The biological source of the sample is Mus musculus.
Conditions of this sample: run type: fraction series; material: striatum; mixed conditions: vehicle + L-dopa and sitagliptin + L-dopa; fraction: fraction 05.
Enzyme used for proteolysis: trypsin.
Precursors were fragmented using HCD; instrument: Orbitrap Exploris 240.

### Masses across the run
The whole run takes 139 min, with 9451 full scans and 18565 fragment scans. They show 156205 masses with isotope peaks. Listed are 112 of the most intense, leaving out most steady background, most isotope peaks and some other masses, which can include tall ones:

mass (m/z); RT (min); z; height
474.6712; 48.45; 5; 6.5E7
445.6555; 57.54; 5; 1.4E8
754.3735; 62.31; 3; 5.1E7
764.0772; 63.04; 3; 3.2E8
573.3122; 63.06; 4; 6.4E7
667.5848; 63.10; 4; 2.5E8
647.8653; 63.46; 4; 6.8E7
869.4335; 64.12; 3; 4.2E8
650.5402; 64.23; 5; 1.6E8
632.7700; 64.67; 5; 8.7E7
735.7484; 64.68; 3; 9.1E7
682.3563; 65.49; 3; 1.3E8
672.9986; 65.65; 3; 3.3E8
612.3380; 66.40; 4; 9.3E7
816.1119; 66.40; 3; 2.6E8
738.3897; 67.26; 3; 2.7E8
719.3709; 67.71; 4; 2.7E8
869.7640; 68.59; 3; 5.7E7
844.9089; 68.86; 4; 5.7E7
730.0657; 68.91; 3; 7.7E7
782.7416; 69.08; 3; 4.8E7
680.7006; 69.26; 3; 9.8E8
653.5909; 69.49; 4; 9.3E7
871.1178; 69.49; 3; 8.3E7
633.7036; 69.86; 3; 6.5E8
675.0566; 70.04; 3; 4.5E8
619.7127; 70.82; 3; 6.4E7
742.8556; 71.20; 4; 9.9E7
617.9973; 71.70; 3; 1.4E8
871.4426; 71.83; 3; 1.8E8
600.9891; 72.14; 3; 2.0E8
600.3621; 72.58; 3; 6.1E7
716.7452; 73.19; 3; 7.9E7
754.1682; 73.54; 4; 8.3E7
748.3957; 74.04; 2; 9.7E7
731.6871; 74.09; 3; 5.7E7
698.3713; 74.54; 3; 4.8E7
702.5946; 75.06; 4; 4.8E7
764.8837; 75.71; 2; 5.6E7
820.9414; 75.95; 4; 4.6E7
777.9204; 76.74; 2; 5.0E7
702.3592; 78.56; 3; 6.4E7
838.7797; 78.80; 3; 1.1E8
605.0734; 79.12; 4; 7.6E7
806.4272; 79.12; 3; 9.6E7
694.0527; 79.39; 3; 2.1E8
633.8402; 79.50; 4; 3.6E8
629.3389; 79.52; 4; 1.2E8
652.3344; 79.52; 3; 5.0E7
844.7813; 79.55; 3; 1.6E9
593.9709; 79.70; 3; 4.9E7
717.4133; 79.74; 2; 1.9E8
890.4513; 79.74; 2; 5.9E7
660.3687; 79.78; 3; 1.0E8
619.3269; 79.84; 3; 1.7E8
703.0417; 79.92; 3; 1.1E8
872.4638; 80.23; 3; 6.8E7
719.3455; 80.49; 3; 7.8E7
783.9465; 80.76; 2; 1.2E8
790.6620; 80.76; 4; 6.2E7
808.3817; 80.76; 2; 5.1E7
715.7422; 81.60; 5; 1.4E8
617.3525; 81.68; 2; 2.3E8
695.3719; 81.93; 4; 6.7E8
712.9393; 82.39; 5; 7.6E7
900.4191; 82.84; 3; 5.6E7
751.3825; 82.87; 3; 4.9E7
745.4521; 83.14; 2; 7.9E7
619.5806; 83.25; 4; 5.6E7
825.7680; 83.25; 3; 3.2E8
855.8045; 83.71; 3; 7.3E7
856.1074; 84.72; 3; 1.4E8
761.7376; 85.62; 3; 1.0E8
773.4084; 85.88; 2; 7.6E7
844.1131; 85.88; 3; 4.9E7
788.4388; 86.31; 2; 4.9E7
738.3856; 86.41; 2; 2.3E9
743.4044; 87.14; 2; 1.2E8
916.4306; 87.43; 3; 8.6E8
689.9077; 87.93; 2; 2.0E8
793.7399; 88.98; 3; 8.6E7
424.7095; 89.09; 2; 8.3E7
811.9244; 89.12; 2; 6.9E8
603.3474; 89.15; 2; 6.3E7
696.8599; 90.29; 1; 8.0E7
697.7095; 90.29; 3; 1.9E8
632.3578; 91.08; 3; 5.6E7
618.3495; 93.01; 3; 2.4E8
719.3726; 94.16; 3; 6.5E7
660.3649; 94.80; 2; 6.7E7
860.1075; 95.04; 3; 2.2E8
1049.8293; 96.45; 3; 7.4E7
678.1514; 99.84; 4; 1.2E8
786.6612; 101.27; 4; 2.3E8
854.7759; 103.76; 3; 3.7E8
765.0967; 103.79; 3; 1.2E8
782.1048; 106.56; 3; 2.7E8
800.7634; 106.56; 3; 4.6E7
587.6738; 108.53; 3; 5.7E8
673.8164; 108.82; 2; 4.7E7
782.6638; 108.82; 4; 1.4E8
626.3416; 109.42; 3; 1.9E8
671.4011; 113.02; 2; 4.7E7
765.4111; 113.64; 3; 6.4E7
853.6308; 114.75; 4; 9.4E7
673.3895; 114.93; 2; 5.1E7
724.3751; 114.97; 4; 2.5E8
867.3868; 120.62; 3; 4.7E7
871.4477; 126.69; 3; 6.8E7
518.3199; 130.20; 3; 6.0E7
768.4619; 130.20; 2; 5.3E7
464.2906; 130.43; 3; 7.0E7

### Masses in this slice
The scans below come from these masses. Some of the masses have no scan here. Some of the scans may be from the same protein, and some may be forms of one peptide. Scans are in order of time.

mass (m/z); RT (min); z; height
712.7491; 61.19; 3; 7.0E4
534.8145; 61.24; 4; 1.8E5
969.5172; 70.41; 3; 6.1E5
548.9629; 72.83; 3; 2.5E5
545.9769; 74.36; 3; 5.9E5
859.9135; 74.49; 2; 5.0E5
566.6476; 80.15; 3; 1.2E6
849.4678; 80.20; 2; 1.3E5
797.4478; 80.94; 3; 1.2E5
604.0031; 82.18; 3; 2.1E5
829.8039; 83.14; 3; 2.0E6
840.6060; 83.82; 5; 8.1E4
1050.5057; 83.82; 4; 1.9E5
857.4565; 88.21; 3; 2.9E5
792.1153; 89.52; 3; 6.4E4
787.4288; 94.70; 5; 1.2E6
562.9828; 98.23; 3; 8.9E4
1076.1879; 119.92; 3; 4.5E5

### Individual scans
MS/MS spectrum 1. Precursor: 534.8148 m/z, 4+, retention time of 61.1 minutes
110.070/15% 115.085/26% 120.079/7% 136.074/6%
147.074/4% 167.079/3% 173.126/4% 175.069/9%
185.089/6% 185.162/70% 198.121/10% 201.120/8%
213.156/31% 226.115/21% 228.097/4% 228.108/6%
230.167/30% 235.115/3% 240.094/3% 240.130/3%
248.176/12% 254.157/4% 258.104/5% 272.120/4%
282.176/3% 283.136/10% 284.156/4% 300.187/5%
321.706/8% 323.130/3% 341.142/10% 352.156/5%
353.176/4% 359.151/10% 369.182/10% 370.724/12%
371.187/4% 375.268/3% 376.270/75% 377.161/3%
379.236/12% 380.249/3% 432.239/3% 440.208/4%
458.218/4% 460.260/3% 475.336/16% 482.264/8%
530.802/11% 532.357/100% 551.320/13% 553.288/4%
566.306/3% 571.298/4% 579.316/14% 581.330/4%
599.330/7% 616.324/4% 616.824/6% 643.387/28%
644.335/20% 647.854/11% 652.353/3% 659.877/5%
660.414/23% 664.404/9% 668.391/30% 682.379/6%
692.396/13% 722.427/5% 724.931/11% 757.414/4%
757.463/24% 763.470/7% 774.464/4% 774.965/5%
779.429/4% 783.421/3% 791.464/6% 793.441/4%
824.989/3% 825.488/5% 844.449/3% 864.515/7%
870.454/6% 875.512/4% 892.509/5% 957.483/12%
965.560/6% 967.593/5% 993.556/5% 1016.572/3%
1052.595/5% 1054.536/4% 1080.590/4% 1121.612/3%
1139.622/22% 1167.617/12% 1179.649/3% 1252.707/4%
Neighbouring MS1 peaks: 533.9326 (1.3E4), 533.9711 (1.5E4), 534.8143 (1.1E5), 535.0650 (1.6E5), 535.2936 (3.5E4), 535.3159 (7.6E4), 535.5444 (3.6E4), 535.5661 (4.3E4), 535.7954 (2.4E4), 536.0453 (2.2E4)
Sequence: VLSSTTVLPRDPLPQGVK[+229.1629]
Confidence in the match: 99%
Could also be: none
Marked peaks:
  532.36 y3
  376.27 y1
  185.16 a2
  213.16 b2
  668.39 y10^2
  230.17 tag ion
  643.39 y4-17
  757.46 y5
  660.41 y4
  226.12 int PQ
  475.34 y2
  579.32 int PRDPL
  370.72 y5-17^2
  379.24 y5^2
  724.93 y11^2
  369.18 int PRD
  283.14 int PQG
  198.12 int PQ-28
  175.07 int SS
  482.26 int LPRD
  201.12 int LS
  967.59 y7
  825.49 y13^2 M+1
  300.19 b3
  659.88 y10-17^2
  774.97 y12^2 M+1
  254.16 int PR
  173.13 int LS-28
  147.07 int SS-28
  774.46 y12^2
  571.30 b6-18
  875.51 y14^2
  377.16 int SSTT
  282.18 b3-18
  824.99 y13^2

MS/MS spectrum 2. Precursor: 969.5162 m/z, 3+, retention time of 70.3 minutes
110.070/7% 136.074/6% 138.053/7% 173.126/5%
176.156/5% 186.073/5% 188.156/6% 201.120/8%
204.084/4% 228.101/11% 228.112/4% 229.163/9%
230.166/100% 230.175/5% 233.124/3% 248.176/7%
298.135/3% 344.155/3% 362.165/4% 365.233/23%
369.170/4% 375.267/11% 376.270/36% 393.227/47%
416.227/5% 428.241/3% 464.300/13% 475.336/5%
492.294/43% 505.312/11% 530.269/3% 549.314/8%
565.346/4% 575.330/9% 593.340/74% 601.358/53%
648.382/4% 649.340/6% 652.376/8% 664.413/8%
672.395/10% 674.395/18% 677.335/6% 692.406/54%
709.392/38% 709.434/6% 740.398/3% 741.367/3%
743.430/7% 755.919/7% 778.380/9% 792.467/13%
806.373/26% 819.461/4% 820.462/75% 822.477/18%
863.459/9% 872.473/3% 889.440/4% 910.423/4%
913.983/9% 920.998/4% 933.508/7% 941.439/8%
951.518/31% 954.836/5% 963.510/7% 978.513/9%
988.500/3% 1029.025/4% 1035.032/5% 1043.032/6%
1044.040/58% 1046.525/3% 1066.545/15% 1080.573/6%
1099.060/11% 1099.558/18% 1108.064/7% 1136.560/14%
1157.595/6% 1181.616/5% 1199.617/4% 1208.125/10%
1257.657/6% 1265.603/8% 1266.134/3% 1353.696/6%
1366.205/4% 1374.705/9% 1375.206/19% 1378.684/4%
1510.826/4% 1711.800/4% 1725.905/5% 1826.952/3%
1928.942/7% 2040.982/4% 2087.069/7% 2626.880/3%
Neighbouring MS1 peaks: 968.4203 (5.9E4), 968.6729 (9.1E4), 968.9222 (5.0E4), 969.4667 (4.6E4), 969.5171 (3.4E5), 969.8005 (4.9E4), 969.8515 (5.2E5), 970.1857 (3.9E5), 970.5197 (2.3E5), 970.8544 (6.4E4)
Sequence: [+229.1629]-YVTVQPYTSQSK[+229.1629]DEIGFEK[+229.1629]
Confidence in the match: 99%
Could also be: none
Marked peaks:
  230.17 tag ion
  820.46 b5
  593.34 b3
  1044.04 y14^2
  692.41 b4
  393.23 b1
  492.29 b2
  709.39 y4
  376.27 y1
  951.52 y6
  365.23 a1
  822.48 y5
  674.40 b4-18
  1099.56 y15-17^2
  1066.55 y7
  792.47 a5
  464.30 a2
  1099.06 y15-18^2
  505.31 y2
  1208.13 y17^2
  863.46 y11^2
  978.51 b13^2
  575.33 b3-18
  913.98 y12^2
  652.38 y3
  201.12 int VT
  664.41 a4
  1108.06 y15^2
  755.92 y9^2
  933.51 y6-18
  963.51 precursor-18^3
  2087.07 y14
  136.07 imm Y
  1157.60 y16^2
  1257.66 y18^2
  1043.03 b14^2
  1080.57 b7
  1725.91 y11
  1181.62 b8
  173.13 int VT-28
  1035.03 y14-18^2
  362.17 int PYT
  565.35 a3
  1199.62 y17-17^2
  921.00 b12^2
  1510.83 y9
  1826.95 y12
  344.16 int PYT-18
  428.24 int VTVQ
  1266.13 b18^2

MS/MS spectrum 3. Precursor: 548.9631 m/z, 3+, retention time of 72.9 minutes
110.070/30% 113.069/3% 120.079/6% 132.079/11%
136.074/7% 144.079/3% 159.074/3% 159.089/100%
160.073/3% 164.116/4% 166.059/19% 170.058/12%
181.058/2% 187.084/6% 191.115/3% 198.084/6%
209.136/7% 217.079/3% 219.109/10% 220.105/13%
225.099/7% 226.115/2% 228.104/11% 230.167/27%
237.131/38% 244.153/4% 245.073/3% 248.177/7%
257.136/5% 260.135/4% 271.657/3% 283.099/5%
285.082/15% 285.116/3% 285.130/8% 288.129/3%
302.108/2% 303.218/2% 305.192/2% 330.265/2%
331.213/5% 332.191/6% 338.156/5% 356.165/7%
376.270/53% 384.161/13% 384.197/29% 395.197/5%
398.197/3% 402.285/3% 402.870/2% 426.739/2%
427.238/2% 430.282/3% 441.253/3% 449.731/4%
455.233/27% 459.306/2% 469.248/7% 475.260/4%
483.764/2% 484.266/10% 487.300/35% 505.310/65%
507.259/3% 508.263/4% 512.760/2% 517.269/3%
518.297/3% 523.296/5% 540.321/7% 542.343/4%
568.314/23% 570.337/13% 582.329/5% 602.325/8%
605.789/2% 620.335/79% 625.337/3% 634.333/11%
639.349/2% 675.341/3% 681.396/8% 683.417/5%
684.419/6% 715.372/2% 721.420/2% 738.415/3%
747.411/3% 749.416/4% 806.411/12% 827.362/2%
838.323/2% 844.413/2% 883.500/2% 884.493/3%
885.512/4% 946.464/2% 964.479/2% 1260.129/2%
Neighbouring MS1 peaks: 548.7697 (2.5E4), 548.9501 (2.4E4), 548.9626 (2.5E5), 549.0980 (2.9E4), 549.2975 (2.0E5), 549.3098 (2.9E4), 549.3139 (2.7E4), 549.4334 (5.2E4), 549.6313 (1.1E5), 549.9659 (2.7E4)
Sequence: VHFALLGTWDEK[+229.1629]
Confidence in the match: 99%
Could also be: none
Marked peaks:
  159.09 imm W
  620.34 y3
  505.31 y2
  376.27 y1
  237.13 b2
  487.30 y2-18
  110.07 imm H
  384.20 b3
  230.17 tag ion
  455.23 b4
  568.31 b5
  806.41 y4
  219.11 int FA
  285.13 int HF
  602.33 y3-18
  681.40 b6
  469.25 int HFAL
  540.32 a5
  209.14 a2
  356.17 int HFA
  120.08 imm F
  332.19 int FAL
  395.20 y4-17^2
  257.14 int HF-28
  260.14 int TW-28
  244.15 y2-18^2
  159.07 int GT
  217.08 int DE-28
  738.42 b7
  191.12 int FA-28
  288.13 int TW
  245.07 int DE
  964.48 y6
  302.11 int WD
  946.46 y6-18
  427.24 a4

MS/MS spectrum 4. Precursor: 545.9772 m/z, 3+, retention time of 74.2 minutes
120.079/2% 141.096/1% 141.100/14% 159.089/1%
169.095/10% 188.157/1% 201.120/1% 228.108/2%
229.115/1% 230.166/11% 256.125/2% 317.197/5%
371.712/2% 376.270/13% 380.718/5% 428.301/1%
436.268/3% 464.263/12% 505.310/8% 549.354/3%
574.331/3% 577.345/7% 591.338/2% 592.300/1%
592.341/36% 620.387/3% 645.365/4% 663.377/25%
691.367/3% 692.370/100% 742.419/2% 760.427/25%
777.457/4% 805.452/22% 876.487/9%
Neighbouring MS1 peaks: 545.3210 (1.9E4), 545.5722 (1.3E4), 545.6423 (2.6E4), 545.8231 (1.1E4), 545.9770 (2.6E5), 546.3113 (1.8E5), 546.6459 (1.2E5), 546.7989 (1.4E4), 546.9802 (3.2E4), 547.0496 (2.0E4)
Sequence: [+229.1629]-SFIDLAPASEK[+229.1629]
Confidence in the match: 99%
Could also be: none
Marked peaks:
  692.37 b4
  592.34 y3
  663.38 y4
  760.43 y5
  805.45 b5
  141.10 int AP-28
  376.27 y1
  464.26 b2
  230.17 tag ion
  169.10 int AP
  876.49 b6
  505.31 y2
  577.35 b3
  317.20 b1
  380.72 y5^2
  777.46 a5
  645.37 y4-18
  549.35 a3
  574.33 y3-18
  436.27 a2
  371.71 y5-18^2
  256.13 int PAS
  120.08 imm F
  742.42 y5-18
  201.12 int ID-28
  229.12 int ID

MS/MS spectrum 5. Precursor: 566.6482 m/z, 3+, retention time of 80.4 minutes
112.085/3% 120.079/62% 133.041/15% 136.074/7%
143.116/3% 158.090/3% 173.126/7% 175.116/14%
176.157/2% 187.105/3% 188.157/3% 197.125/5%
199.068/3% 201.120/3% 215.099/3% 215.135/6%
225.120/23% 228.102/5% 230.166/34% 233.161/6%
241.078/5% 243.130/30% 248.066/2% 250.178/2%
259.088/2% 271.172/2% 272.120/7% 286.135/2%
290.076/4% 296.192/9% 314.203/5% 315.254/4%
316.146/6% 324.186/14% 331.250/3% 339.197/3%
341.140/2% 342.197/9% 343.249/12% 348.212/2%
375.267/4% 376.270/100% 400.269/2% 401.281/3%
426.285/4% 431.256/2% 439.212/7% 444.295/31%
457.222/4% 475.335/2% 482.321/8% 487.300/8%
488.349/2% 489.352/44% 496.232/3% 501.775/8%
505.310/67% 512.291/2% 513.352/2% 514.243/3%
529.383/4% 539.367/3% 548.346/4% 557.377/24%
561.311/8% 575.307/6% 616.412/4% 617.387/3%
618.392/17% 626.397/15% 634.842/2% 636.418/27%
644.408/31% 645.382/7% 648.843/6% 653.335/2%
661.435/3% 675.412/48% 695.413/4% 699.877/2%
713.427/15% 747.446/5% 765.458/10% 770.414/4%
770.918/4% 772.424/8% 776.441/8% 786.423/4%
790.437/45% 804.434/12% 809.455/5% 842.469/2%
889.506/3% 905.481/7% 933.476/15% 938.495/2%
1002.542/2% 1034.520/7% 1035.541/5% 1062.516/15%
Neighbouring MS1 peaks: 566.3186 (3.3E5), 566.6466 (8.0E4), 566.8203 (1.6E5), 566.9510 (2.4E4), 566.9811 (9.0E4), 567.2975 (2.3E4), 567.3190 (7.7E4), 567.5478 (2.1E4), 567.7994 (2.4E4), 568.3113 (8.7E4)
Sequence: [+229.1629]-LTLSC[+57.0215]EEFIK[+229.1629]
Confidence in the match: 99%
Could also be: none
Marked peaks:
  376.27 y1
  120.08 imm F
  489.35 y2
  230.17 tag ion
  444.30 b2
  644.41 b4
  636.42 y3
  557.38 b3
  133.04 imm C(cam)
  1062.52 b7
  626.40 b4-18
  933.48 b6
  343.25 b1
  804.43 b5
  765.46 y4
  776.44 a5
  173.13 int LS-28
  1034.52 a7
  905.48 a6
  215.14 int TL
  241.08 int EE-18
  197.13 int TL-18
  747.45 y4-18
  616.41 a4
  315.25 a1
  529.38 a3
  426.29 b2-18
  786.42 b5-18
  290.08 int C[+57.0215]E
  539.37 b3-18
  201.12 int LS
  259.09 int EE
  248.07 int SC[+57.0215]

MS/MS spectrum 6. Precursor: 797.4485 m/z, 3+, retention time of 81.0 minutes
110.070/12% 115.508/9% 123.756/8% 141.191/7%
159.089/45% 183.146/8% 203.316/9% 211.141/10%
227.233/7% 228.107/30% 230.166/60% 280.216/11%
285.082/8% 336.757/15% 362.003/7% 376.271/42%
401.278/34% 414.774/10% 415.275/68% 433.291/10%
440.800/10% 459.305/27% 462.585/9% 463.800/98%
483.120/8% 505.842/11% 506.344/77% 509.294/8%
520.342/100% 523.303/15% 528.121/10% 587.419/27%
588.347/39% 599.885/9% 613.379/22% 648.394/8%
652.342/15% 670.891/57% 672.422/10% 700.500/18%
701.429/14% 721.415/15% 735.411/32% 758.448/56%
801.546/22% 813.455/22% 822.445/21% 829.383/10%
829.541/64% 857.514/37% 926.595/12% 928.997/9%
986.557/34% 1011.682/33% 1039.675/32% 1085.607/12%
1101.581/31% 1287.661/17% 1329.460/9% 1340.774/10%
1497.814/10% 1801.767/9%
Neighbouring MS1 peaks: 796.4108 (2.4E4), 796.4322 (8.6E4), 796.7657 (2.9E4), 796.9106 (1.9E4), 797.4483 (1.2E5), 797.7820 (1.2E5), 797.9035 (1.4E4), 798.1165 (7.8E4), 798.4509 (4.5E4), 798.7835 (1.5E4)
Sequence: [+229.1629]-K[+229.1629]LEPIWN[+0.9840]EVGLEM[+15.9949]K[+229.1629]
Confidence in the match: 99%
Could also be: none
Marked peaks:
  520.34 b5^2
  463.80 b4^2
  415.28 b3^2
  829.54 b3
  230.17 tag ion
  670.89 b7^2
  758.45 y5-64
  159.09 imm W
  376.27 y1
  588.35 y3-64
  857.51 y6-64
  986.56 y7-64
  1011.68 a5
  1039.68 b5
  735.41 b8^2
  1101.58 y8-64
  459.31 y2-64
  587.42 b1
  801.55 a3
  813.46 b10^2
  613.38 b6^2
  822.45 y5
  700.50 b2
  1287.66 y9-64
  523.30 y2
  652.34 y3
  701.43 y4-64
  926.60 b4
  211.14 int PI
  1340.77 b7
  183.15 int PI-28

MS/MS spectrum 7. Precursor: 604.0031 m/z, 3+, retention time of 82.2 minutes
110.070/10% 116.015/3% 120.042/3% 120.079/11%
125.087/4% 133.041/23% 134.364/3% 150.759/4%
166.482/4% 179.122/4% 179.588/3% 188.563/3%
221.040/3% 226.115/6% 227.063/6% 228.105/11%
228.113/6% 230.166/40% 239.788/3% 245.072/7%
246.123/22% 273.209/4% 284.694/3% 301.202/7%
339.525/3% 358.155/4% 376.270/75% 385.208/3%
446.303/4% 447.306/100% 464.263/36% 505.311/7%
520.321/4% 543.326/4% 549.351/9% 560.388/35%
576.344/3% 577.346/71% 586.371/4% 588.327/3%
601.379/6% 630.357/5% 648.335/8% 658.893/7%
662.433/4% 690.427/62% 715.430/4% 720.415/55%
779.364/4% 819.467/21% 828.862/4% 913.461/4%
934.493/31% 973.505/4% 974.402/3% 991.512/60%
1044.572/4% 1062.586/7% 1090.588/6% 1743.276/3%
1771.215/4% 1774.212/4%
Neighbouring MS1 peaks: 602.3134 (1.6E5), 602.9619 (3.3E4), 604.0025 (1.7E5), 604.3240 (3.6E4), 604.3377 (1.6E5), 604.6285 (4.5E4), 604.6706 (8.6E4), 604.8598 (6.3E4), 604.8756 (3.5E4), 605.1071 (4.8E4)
Sequence: [+229.1629]-AYLLEN[+0.9840]GVC[+57.0215]IAK[+229.1629]
Confidence in the match: 98%
Could also be: none
Marked peaks:
  447.31 y2
  376.27 y1
  577.35 b3
  690.43 b4
  991.51 b7
  720.42 y4
  230.17 tag ion
  464.26 b2
  560.39 y3
  934.49 b6
  133.04 imm C(cam)
  819.47 b5
  549.35 a3
  301.20 b1
  245.07 int EN[+0.9840]
  1062.59 a8
  1090.59 b8
  227.06 int EN[+0.9840]-18
  662.43 a4
  973.51 b7-18
  358.16 int LEN[+0.9840]
  273.21 a1

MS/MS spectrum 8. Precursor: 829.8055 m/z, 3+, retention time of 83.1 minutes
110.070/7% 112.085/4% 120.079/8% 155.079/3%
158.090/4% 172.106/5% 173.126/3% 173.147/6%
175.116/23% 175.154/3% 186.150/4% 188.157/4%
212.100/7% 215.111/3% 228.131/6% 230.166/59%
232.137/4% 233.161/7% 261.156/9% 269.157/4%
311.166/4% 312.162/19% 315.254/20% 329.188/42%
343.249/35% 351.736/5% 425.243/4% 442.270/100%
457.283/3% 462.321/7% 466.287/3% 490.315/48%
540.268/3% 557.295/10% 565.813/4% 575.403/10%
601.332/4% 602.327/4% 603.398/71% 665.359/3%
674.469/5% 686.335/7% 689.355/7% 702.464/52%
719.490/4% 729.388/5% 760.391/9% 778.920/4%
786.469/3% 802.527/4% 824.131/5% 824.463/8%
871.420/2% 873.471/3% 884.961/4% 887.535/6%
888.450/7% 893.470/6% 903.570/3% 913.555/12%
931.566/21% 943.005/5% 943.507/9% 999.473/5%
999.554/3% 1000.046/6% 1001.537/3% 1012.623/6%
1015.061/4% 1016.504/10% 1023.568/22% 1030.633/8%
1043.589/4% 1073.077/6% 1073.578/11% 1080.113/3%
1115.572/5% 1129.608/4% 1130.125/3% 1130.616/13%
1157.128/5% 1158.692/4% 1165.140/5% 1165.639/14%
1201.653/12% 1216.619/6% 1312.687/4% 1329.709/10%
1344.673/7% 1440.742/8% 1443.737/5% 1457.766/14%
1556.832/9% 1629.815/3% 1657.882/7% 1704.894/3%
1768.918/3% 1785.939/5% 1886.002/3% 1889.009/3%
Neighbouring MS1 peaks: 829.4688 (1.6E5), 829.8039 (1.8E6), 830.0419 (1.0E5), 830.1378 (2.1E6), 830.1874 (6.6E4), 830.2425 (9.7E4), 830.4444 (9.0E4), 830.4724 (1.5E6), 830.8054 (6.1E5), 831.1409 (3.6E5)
Sequence: [+229.1629]-LFLVQTVQQASK[+229.1629]EDIPGR
Confidence in the match: 99%
Could also be: none
Marked peaks:
  442.27 y4
  603.40 b3
  230.17 tag ion
  702.46 b4
  490.32 b2
  329.19 y3
  343.25 b1
  175.12 y1
  1023.57 b14^2
  931.57 b6
  315.25 a1
  312.16 y3-17
  1457.77 y11
  1130.62 y8
  913.56 b6-18
  1201.65 y9
  1073.58 y17^2 M+1
  1329.71 y10
  557.30 y5
  575.40 a3
  1556.83 y12
  261.16 int FL
  943.51 y15^2 M+1
  824.46 precursor-17^3 M+1
  1440.74 y11-17
  1030.63 b7
  120.08 imm F
  689.36 int SK[+229.1629]ED
  233.16 int FL-28
  462.32 a2
  1657.88 y13
  686.34 y6
  1012.62 b7-18
  1073.08 y17^2
  228.13 int VQ
  893.47 y14^2
  943.01 y15^2
  674.47 a4
  1785.94 y14
  824.13 precursor-17^3
  729.39 y11^2
  1043.59 y7
  1158.69 b8
  1312.69 y10-17
  112.09 imm R-17
  158.09 y1-17
  601.33 y9^2
  884.96 y14-17^2
  1015.06 b14-17^2
  602.33 int K[+229.1629]ED
  778.92 y12^2
  232.14 y2
  565.81 y8^2
  425.24 y4-17
  665.36 y10^2
  1768.92 y14-17
  903.57 a6
  155.08 int PG
  215.11 y2-17
  999.55 y16^2
  540.27 y5-17
  1080.11 b15^2

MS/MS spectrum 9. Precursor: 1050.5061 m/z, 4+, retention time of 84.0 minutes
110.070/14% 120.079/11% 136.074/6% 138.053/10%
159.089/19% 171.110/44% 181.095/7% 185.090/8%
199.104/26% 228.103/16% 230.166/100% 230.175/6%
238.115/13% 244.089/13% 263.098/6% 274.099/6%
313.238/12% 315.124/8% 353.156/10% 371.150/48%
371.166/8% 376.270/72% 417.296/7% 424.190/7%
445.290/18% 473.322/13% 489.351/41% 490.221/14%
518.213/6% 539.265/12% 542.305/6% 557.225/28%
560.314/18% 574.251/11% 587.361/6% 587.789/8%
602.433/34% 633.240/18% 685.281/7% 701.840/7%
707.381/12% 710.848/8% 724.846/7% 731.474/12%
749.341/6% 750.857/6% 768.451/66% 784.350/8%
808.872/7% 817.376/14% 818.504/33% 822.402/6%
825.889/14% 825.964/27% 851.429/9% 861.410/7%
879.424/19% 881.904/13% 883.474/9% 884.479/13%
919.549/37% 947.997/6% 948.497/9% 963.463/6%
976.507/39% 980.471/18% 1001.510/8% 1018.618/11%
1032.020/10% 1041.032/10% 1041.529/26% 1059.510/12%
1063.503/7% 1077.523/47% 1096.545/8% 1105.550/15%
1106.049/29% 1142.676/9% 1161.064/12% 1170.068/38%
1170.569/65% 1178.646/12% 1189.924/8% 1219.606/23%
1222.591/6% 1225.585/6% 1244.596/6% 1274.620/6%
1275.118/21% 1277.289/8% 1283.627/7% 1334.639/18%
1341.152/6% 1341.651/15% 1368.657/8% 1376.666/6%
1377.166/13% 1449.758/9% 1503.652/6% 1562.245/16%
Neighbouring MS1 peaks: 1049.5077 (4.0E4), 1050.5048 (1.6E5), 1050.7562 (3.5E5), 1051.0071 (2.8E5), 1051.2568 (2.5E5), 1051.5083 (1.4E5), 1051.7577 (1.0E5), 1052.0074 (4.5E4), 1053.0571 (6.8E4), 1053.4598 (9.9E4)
Sequence: PTGDFDSK[+229.1629]PSWADQVEEEGEDDK[+229.1629]C[+57.0215]VTSELLK[+229.1629]
Confidence in the match: 99%
Could also be: none
Marked peaks:
  230.17 tag ion
  376.27 y1
  768.45 y9^2
  1170.57 y16^2 M+1
  371.15 b4
  1077.52 b8
  171.11 a2
  489.35 y2
  976.51 y13^2
  1170.07 y16^2
  919.55 y6
  602.43 y3
  818.50 y5
  1106.05 y15^2 M+1
  557.23 int PSWAD
  825.96 y10^2
  199.10 b2
  1219.61 y17^2
  1275.12 y18-17^2
  159.09 imm W
  633.24 b6
  560.31 int DSK[+229.1629]
  445.29 int SK[+229.1629]
  1105.55 y15^2
  1341.65 y19^2 M+1
  490.22 a5
  817.38 b13^2
  244.09 int DQ
  1377.17 y20^2 M+1
  238.12 b3-18
  731.47 y4
  707.38 int FDSK[+229.1629]
  1161.06 y16-18^2
  1059.51 b8-18
  1178.65 y8
  539.27 b8^2
  1018.62 y7
  120.08 imm F
  1041.03 y14^2
  1032.02 y14-18^2
  353.16 int PSW-18
  883.47 y11^2
  948.50 y12^2 M+1
  587.79 b9^2
  185.09 int PS
  371.17 int PSW
  315.12 int ADQ
  1096.55 y15-18^2
  1283.63 y18^2
  417.30 int SK[+229.1629]-28
  181.10 b2-18
  685.28 int PSWADQ
  1274.62 y18-18^2
  1376.67 y20^2
  1341.15 y19^2
  518.21 b5
  274.10 int TGD
  750.86 b12-18^2
  263.10 int DF
  542.31 int DSK[+229.1629]-18
  948.00 y12^2

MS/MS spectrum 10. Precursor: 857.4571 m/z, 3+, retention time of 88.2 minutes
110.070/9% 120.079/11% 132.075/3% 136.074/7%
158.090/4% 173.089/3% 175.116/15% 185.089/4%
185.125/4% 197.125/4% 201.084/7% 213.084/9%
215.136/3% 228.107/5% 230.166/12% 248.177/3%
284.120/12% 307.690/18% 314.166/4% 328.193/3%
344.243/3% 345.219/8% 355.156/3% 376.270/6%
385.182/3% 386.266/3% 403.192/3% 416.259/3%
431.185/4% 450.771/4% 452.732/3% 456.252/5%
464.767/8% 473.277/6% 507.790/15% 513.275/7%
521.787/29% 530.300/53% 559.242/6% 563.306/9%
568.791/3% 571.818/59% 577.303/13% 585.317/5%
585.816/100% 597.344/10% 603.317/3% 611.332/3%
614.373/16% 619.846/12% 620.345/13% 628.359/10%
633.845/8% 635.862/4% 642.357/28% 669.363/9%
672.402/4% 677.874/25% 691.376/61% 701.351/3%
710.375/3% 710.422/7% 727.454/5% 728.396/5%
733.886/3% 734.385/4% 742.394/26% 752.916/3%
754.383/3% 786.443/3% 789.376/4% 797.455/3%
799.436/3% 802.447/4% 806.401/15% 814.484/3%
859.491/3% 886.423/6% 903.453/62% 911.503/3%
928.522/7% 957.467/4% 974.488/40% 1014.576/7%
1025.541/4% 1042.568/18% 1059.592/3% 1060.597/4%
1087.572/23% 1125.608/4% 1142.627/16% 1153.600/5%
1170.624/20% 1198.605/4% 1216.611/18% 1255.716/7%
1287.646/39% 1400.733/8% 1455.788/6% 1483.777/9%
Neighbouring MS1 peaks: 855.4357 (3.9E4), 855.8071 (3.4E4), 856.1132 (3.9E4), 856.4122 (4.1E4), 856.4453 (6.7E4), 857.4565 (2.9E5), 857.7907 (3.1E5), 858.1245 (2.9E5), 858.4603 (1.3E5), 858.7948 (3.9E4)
Sequence: [+229.1629]-RIDLSNNQIAEIAPDAFQGLR
Confidence in the match: 99%
Could also be: none
Marked peaks:
  585.82 b8^2
  903.45 y8
  691.38 y6
  974.49 y9
  1287.65 y12
  521.79 b7^2
  642.36 b9^2
  742.39 b11^2
  677.87 b10^2
  1087.57 y10
  1170.62 b8
  1042.57 b7
  1216.61 y11
  307.69 b3^2
  614.37 b3
  1142.63 a8
  806.40 y7
  175.12 y1
  577.30 b8-17^2
  620.35 y5
  230.17 tag ion
  284.12 int APD
  120.08 imm F
  597.34 b3-17
  213.08 int PD
  669.36 b10-17^2
  1483.78 b11
  633.85 b9-17^2
  345.22 y3
  464.77 b6^2
  1400.73 y13
  928.52 b6
  710.42 b4-17
  513.28 b7-17^2
  201.08 int AE
  1014.58 a7
  886.42 y8-17
  559.24 int PDAFQ
  1455.79 a11
  473.28 y4
  1153.60 b8-17
  456.25 y4-17
  727.45 b4
  1198.61 y11-18
  314.17 int IAE
  734.39 b11-17^2 M+1
  158.09 y1-17
  185.09 int PD-28
  957.47 y9-17
  431.19 int PDAF
  789.38 y7-17
  1025.54 b7-17
  185.13 int IA
  814.48 b5
  797.46 b5-17
  733.89 b11-17^2
  911.50 b6-17
  328.19 y3-17
  386.27 b1
  355.16 int APDA
  173.09 int AE-28
  603.32 y5-17

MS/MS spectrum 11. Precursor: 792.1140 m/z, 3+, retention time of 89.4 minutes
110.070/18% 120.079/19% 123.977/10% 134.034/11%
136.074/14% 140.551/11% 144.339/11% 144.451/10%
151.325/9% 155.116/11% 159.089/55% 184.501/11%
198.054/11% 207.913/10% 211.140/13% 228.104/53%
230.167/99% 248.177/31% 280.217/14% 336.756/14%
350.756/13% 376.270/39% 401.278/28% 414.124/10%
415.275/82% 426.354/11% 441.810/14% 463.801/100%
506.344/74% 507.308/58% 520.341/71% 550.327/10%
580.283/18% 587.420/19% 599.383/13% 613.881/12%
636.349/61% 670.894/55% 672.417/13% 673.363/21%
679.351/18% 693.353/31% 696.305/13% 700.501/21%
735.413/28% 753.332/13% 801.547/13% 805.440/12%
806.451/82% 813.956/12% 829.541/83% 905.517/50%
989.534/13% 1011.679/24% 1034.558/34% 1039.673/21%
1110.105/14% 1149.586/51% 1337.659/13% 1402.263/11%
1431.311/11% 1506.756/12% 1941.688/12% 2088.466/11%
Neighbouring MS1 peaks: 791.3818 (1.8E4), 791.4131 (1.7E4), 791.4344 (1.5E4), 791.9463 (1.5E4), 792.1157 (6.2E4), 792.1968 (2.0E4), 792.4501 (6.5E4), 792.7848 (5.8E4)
Against scan 6, the neutral mass is about 16.00 Da lighter. Shared peaks include that scan's b3, b3^2, b4^2, b5, b5^2, b7^2, b8^2 and y1. Moved by the same mass: that scan's y2 to 507.31, y3 to 636.35, y5 to 806.45.
Sequence: [+229.1629]-K[+229.1629]LEPIWN[+0.9840]EVGLEMK[+229.1629]
Confidence in the match: 99%
Could also be: none
Marked peaks:
  463.80 b4^2
  230.17 tag ion
  829.54 b3
  415.28 b3^2
  806.45 y5
  520.34 b5^2
  636.35 y3
  507.31 y2
  670.89 b7^2
  159.09 imm W
  1149.59 y8
  905.52 y6
  376.27 y1
  1034.56 y7
  735.41 b8^2
  1011.68 a5
  700.50 b2
  1039.67 b5
  587.42 b1
  801.55 a3
  211.14 int PI
  350.76 b2^2

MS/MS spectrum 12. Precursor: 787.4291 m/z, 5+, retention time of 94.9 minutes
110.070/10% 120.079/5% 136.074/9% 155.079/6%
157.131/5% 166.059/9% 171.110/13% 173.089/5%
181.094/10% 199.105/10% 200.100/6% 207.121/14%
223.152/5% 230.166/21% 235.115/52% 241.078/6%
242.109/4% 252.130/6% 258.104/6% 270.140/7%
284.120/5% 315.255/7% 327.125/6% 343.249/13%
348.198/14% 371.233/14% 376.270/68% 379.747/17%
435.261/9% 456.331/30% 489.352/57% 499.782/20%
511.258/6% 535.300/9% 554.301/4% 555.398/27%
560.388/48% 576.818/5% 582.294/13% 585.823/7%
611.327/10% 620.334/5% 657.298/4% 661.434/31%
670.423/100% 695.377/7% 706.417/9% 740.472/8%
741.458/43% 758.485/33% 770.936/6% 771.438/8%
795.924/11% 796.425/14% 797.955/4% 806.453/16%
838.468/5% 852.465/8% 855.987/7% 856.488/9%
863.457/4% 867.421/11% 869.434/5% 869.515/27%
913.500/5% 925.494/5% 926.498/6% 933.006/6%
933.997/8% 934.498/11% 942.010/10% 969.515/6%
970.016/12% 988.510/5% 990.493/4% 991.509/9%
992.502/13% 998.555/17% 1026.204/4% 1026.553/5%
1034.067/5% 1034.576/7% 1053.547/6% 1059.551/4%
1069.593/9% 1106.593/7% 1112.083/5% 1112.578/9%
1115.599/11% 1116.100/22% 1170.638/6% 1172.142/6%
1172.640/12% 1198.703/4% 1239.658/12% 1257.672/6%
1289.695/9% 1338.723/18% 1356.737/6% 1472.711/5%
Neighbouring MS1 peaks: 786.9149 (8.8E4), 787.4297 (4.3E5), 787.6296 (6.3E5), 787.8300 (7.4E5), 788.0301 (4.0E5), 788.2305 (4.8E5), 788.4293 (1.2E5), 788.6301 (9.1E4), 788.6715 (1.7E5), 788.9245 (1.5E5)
Sequence: [+229.1629]-IIVDAQEATSVPHIYAIGDVAEGRPELTPTAIK[+229.1629]
Confidence in the match: 99%
Could also be: none
Marked peaks:
  670.42 b4
  376.27 y1
  489.35 y2
  235.12 int PH
  560.39 y3
  741.46 b5
  758.49 y5
  661.43 y4
  456.33 b2
  555.40 b3
  869.52 b6
  1116.10 y19^2 M+1
  230.17 tag ion
  1338.72 y23^2
  998.56 b7
  379.75 y5^2
  806.45 y13^2
  207.12 int PH-28
  371.23 y5-17^2
  796.43 b13^2 M+1
  348.20 int PHI
  343.25 b1
  582.29 int PHIYA
  171.11 int IG
  970.02 b16^2 M+1
  1239.66 b10-18
  1172.64 y20^2 M+1
  795.92 b13^2
  1115.60 y19^2
  934.50 b15^2 M+1
  199.11 int TP
  181.09 int TP-18
  110.07 imm H
  942.01 y16^2
  1112.58 b19^2 M+1
  856.49 y14^2 M+1
  706.42 y11^2
  1069.59 b8
  136.07 imm Y
  934.00 b15^2
  852.47 b14^2
  771.44 y12^2 M+1
  740.47 y5-18
  1034.58 y18^2 M+1
  695.38 int PHIYAI
  270.14 int PTA
  855.99 y14^2
  1106.59 y19-18^2
  315.26 a1
  1257.67 b10
  258.10 int QE
  252.13 int PTA-18
  511.26 int PHIY
  1172.14 y20^2
  1356.74 b11
  933.01 y16-18^2
  770.94 y12^2
  200.10 int AQ
  969.52 b16^2
  155.08 int AT-18
  1170.64 b9
  1034.07 y18^2
  1112.08 b19^2
  913.50 y15^2
  173.09 int AT
  1198.70 y9

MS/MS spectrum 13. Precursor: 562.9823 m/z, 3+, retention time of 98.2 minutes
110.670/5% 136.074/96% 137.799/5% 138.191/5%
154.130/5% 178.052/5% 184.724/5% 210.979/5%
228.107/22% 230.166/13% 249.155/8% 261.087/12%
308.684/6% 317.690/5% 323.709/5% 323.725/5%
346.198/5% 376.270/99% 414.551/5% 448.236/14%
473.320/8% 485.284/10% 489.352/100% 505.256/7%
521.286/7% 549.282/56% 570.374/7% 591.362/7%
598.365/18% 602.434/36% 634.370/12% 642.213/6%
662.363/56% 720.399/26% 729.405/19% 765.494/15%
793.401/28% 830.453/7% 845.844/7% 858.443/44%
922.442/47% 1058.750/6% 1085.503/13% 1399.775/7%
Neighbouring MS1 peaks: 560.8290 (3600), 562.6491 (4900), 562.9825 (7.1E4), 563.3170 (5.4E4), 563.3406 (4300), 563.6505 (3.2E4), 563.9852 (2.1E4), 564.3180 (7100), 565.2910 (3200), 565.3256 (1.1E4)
Sequence: [+229.1629]-AM[+15.9949]TLMEYLIK[+229.1629]
Confidence in the match: 99%
Could also be: none
Marked peaks:
  489.35 y2
  376.27 y1
  136.07 imm Y
  549.28 b3
  662.36 b4
  922.44 b6
  858.44 b6-64
  602.43 y3
  793.40 b5
  729.41 b5-64
  598.37 b4-64
  765.49 y4
  448.24 b2
  1085.50 b7
  230.17 tag ion
  634.37 a4
  261.09 int ME
  485.28 b3-64
  521.29 a3

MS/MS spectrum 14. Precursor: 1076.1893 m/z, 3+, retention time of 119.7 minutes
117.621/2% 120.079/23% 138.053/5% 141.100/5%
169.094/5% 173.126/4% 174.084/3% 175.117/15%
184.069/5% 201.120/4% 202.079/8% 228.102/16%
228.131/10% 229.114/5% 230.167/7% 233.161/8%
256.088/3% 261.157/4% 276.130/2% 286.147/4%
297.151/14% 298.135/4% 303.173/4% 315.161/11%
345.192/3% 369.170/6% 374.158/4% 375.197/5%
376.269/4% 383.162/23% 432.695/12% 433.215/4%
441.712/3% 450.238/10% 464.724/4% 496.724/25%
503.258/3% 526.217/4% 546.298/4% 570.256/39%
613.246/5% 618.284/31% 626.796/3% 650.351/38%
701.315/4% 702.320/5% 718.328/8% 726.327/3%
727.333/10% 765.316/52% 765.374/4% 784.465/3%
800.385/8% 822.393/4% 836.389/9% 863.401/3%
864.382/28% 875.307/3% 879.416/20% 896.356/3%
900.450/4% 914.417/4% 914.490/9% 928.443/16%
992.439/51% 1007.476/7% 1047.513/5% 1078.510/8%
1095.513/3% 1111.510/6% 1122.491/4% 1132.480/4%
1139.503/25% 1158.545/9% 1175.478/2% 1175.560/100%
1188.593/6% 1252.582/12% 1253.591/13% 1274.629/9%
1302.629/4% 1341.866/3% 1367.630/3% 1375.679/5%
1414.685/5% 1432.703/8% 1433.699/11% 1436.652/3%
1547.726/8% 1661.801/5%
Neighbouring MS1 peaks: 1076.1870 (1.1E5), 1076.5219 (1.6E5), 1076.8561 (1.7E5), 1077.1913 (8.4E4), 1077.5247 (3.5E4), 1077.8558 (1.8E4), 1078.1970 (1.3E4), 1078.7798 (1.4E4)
Sequence: [+229.1629]-DASDM[+15.9949]VQFINSILDGTVPAQGGDSIFQR
Confidence in the match: 99%
Could also be: none
Marked peaks:
  1175.56 y11
  765.32 b5
  992.44 b7
  650.35 y5
  618.28 b4
  864.38 b6
  1139.50 b8
  120.08 imm F
  879.42 y8
  928.44 b7-64
  175.12 y1
  297.15 int PAQ
  1253.59 b9 M+1
  1252.58 b9
  315.16 int INS
  1433.70 y14 M+1
  450.24 y3
  228.13 int VQ
  1274.63 y12
  836.39 a6
  1158.55 y11-17
  1078.51 y10
  233.16 int FI-28
  1432.70 y14
  202.08 int NS
  1547.73 y15
  800.39 b6-64
  1007.48 y9
  230.17 tag ion
  1111.51 a8
  1188.59 b9-64
  169.09 int PA
  1414.69 y14-18
  184.07 int NS-18
  375.20 int VQF
  141.10 int PA-28
  229.11 int LD
  1661.80 b13-18
  1375.68 y13
  701.32 b5-64
  526.22 int PAQGGD
  1302.63 b10-64
  822.39 y16-17^2
  765.37 y6
  201.12 int SI
  286.15 y2-17
  546.30 y4-17
  433.22 y3-17
  173.13 int SI-28
  261.16 int FI
  303.17 y2
  503.26 b3
  345.19 b1
  174.08 int NS-28
  276.13 int QF

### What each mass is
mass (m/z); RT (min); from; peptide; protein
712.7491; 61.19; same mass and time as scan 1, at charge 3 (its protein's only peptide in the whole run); VLSSTTVLPRDPLPQGVK[+229.1629]; Palm (rests on one peptide)
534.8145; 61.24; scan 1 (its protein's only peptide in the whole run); VLSSTTVLPRDPLPQGVK[+229.1629]; Palm (rests on one peptide)
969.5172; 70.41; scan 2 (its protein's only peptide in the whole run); [+229.1629]-YVTVQPYTSQSK[+229.1629]DEIGFEK[+229.1629]; Sh3pxd2a (rests on one peptide)
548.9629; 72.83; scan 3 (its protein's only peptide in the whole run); VHFALLGTWDEK[+229.1629]; Osbp (rests on one peptide)
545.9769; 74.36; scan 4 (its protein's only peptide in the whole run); [+229.1629]-SFIDLAPASEK[+229.1629]; Gsg1l (rests on one peptide)
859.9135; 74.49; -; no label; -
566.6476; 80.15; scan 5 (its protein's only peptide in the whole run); [+229.1629]-LTLSC[+57.0215]EEFIK[+229.1629]; Ethe1 (rests on one peptide)
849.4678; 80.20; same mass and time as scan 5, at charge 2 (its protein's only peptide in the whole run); [+229.1629]-LTLSC[+57.0215]EEFIK[+229.1629]; Ethe1 (rests on one peptide)
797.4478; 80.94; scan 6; [+229.1629]-K[+229.1629]LEPIWN[+0.9840]EVGLEM[+15.9949]K[+229.1629]; Tmx3
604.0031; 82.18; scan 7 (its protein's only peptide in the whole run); [+229.1629]-AYLLEN[+0.9840]GVC[+57.0215]IAK[+229.1629]; Rims4 (rests on one peptide)
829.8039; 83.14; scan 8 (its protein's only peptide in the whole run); [+229.1629]-LFLVQTVQQASK[+229.1629]EDIPGR; Lxn (rests on one peptide)
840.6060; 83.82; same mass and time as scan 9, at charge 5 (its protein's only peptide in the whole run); PTGDFDSK[+229.1629]PSWADQVEEEGEDDK[+229.1629]C[+57.0215]VTSELLK[+229.1629]; Eif3g (rests on one peptide)
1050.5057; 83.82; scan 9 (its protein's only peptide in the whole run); PTGDFDSK[+229.1629]PSWADQVEEEGEDDK[+229.1629]C[+57.0215]VTSELLK[+229.1629]; Eif3g (rests on one peptide)
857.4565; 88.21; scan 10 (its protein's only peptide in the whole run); [+229.1629]-RIDLSNNQIAEIAPDAFQGLR; Slit1 (rests on one peptide)
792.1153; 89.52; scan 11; [+229.1629]-K[+229.1629]LEPIWN[+0.9840]EVGLEMK[+229.1629]; Tmx3
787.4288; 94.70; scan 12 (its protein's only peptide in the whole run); [+229.1629]-IIVDAQEATSVPHIYAIGDVAEGRPELTPTAIK[+229.1629]; Txnrd2 (rests on one peptide)
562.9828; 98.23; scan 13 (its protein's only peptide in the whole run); [+229.1629]-AM[+15.9949]TLMEYLIK[+229.1629]; Epn1 (rests on one peptide)
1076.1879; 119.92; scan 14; [+229.1629]-DASDM[+15.9949]VQFINSILDGTVPAQGGDSIFQR; Tmx3

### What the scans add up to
- Scans 6, 11 and 14: 2 peptides of Protein disulfide-isomerase TMX3 (Tmx3, Q8BXZ1). These scans cover residues 61-74 and 331-358 of its 456 residues.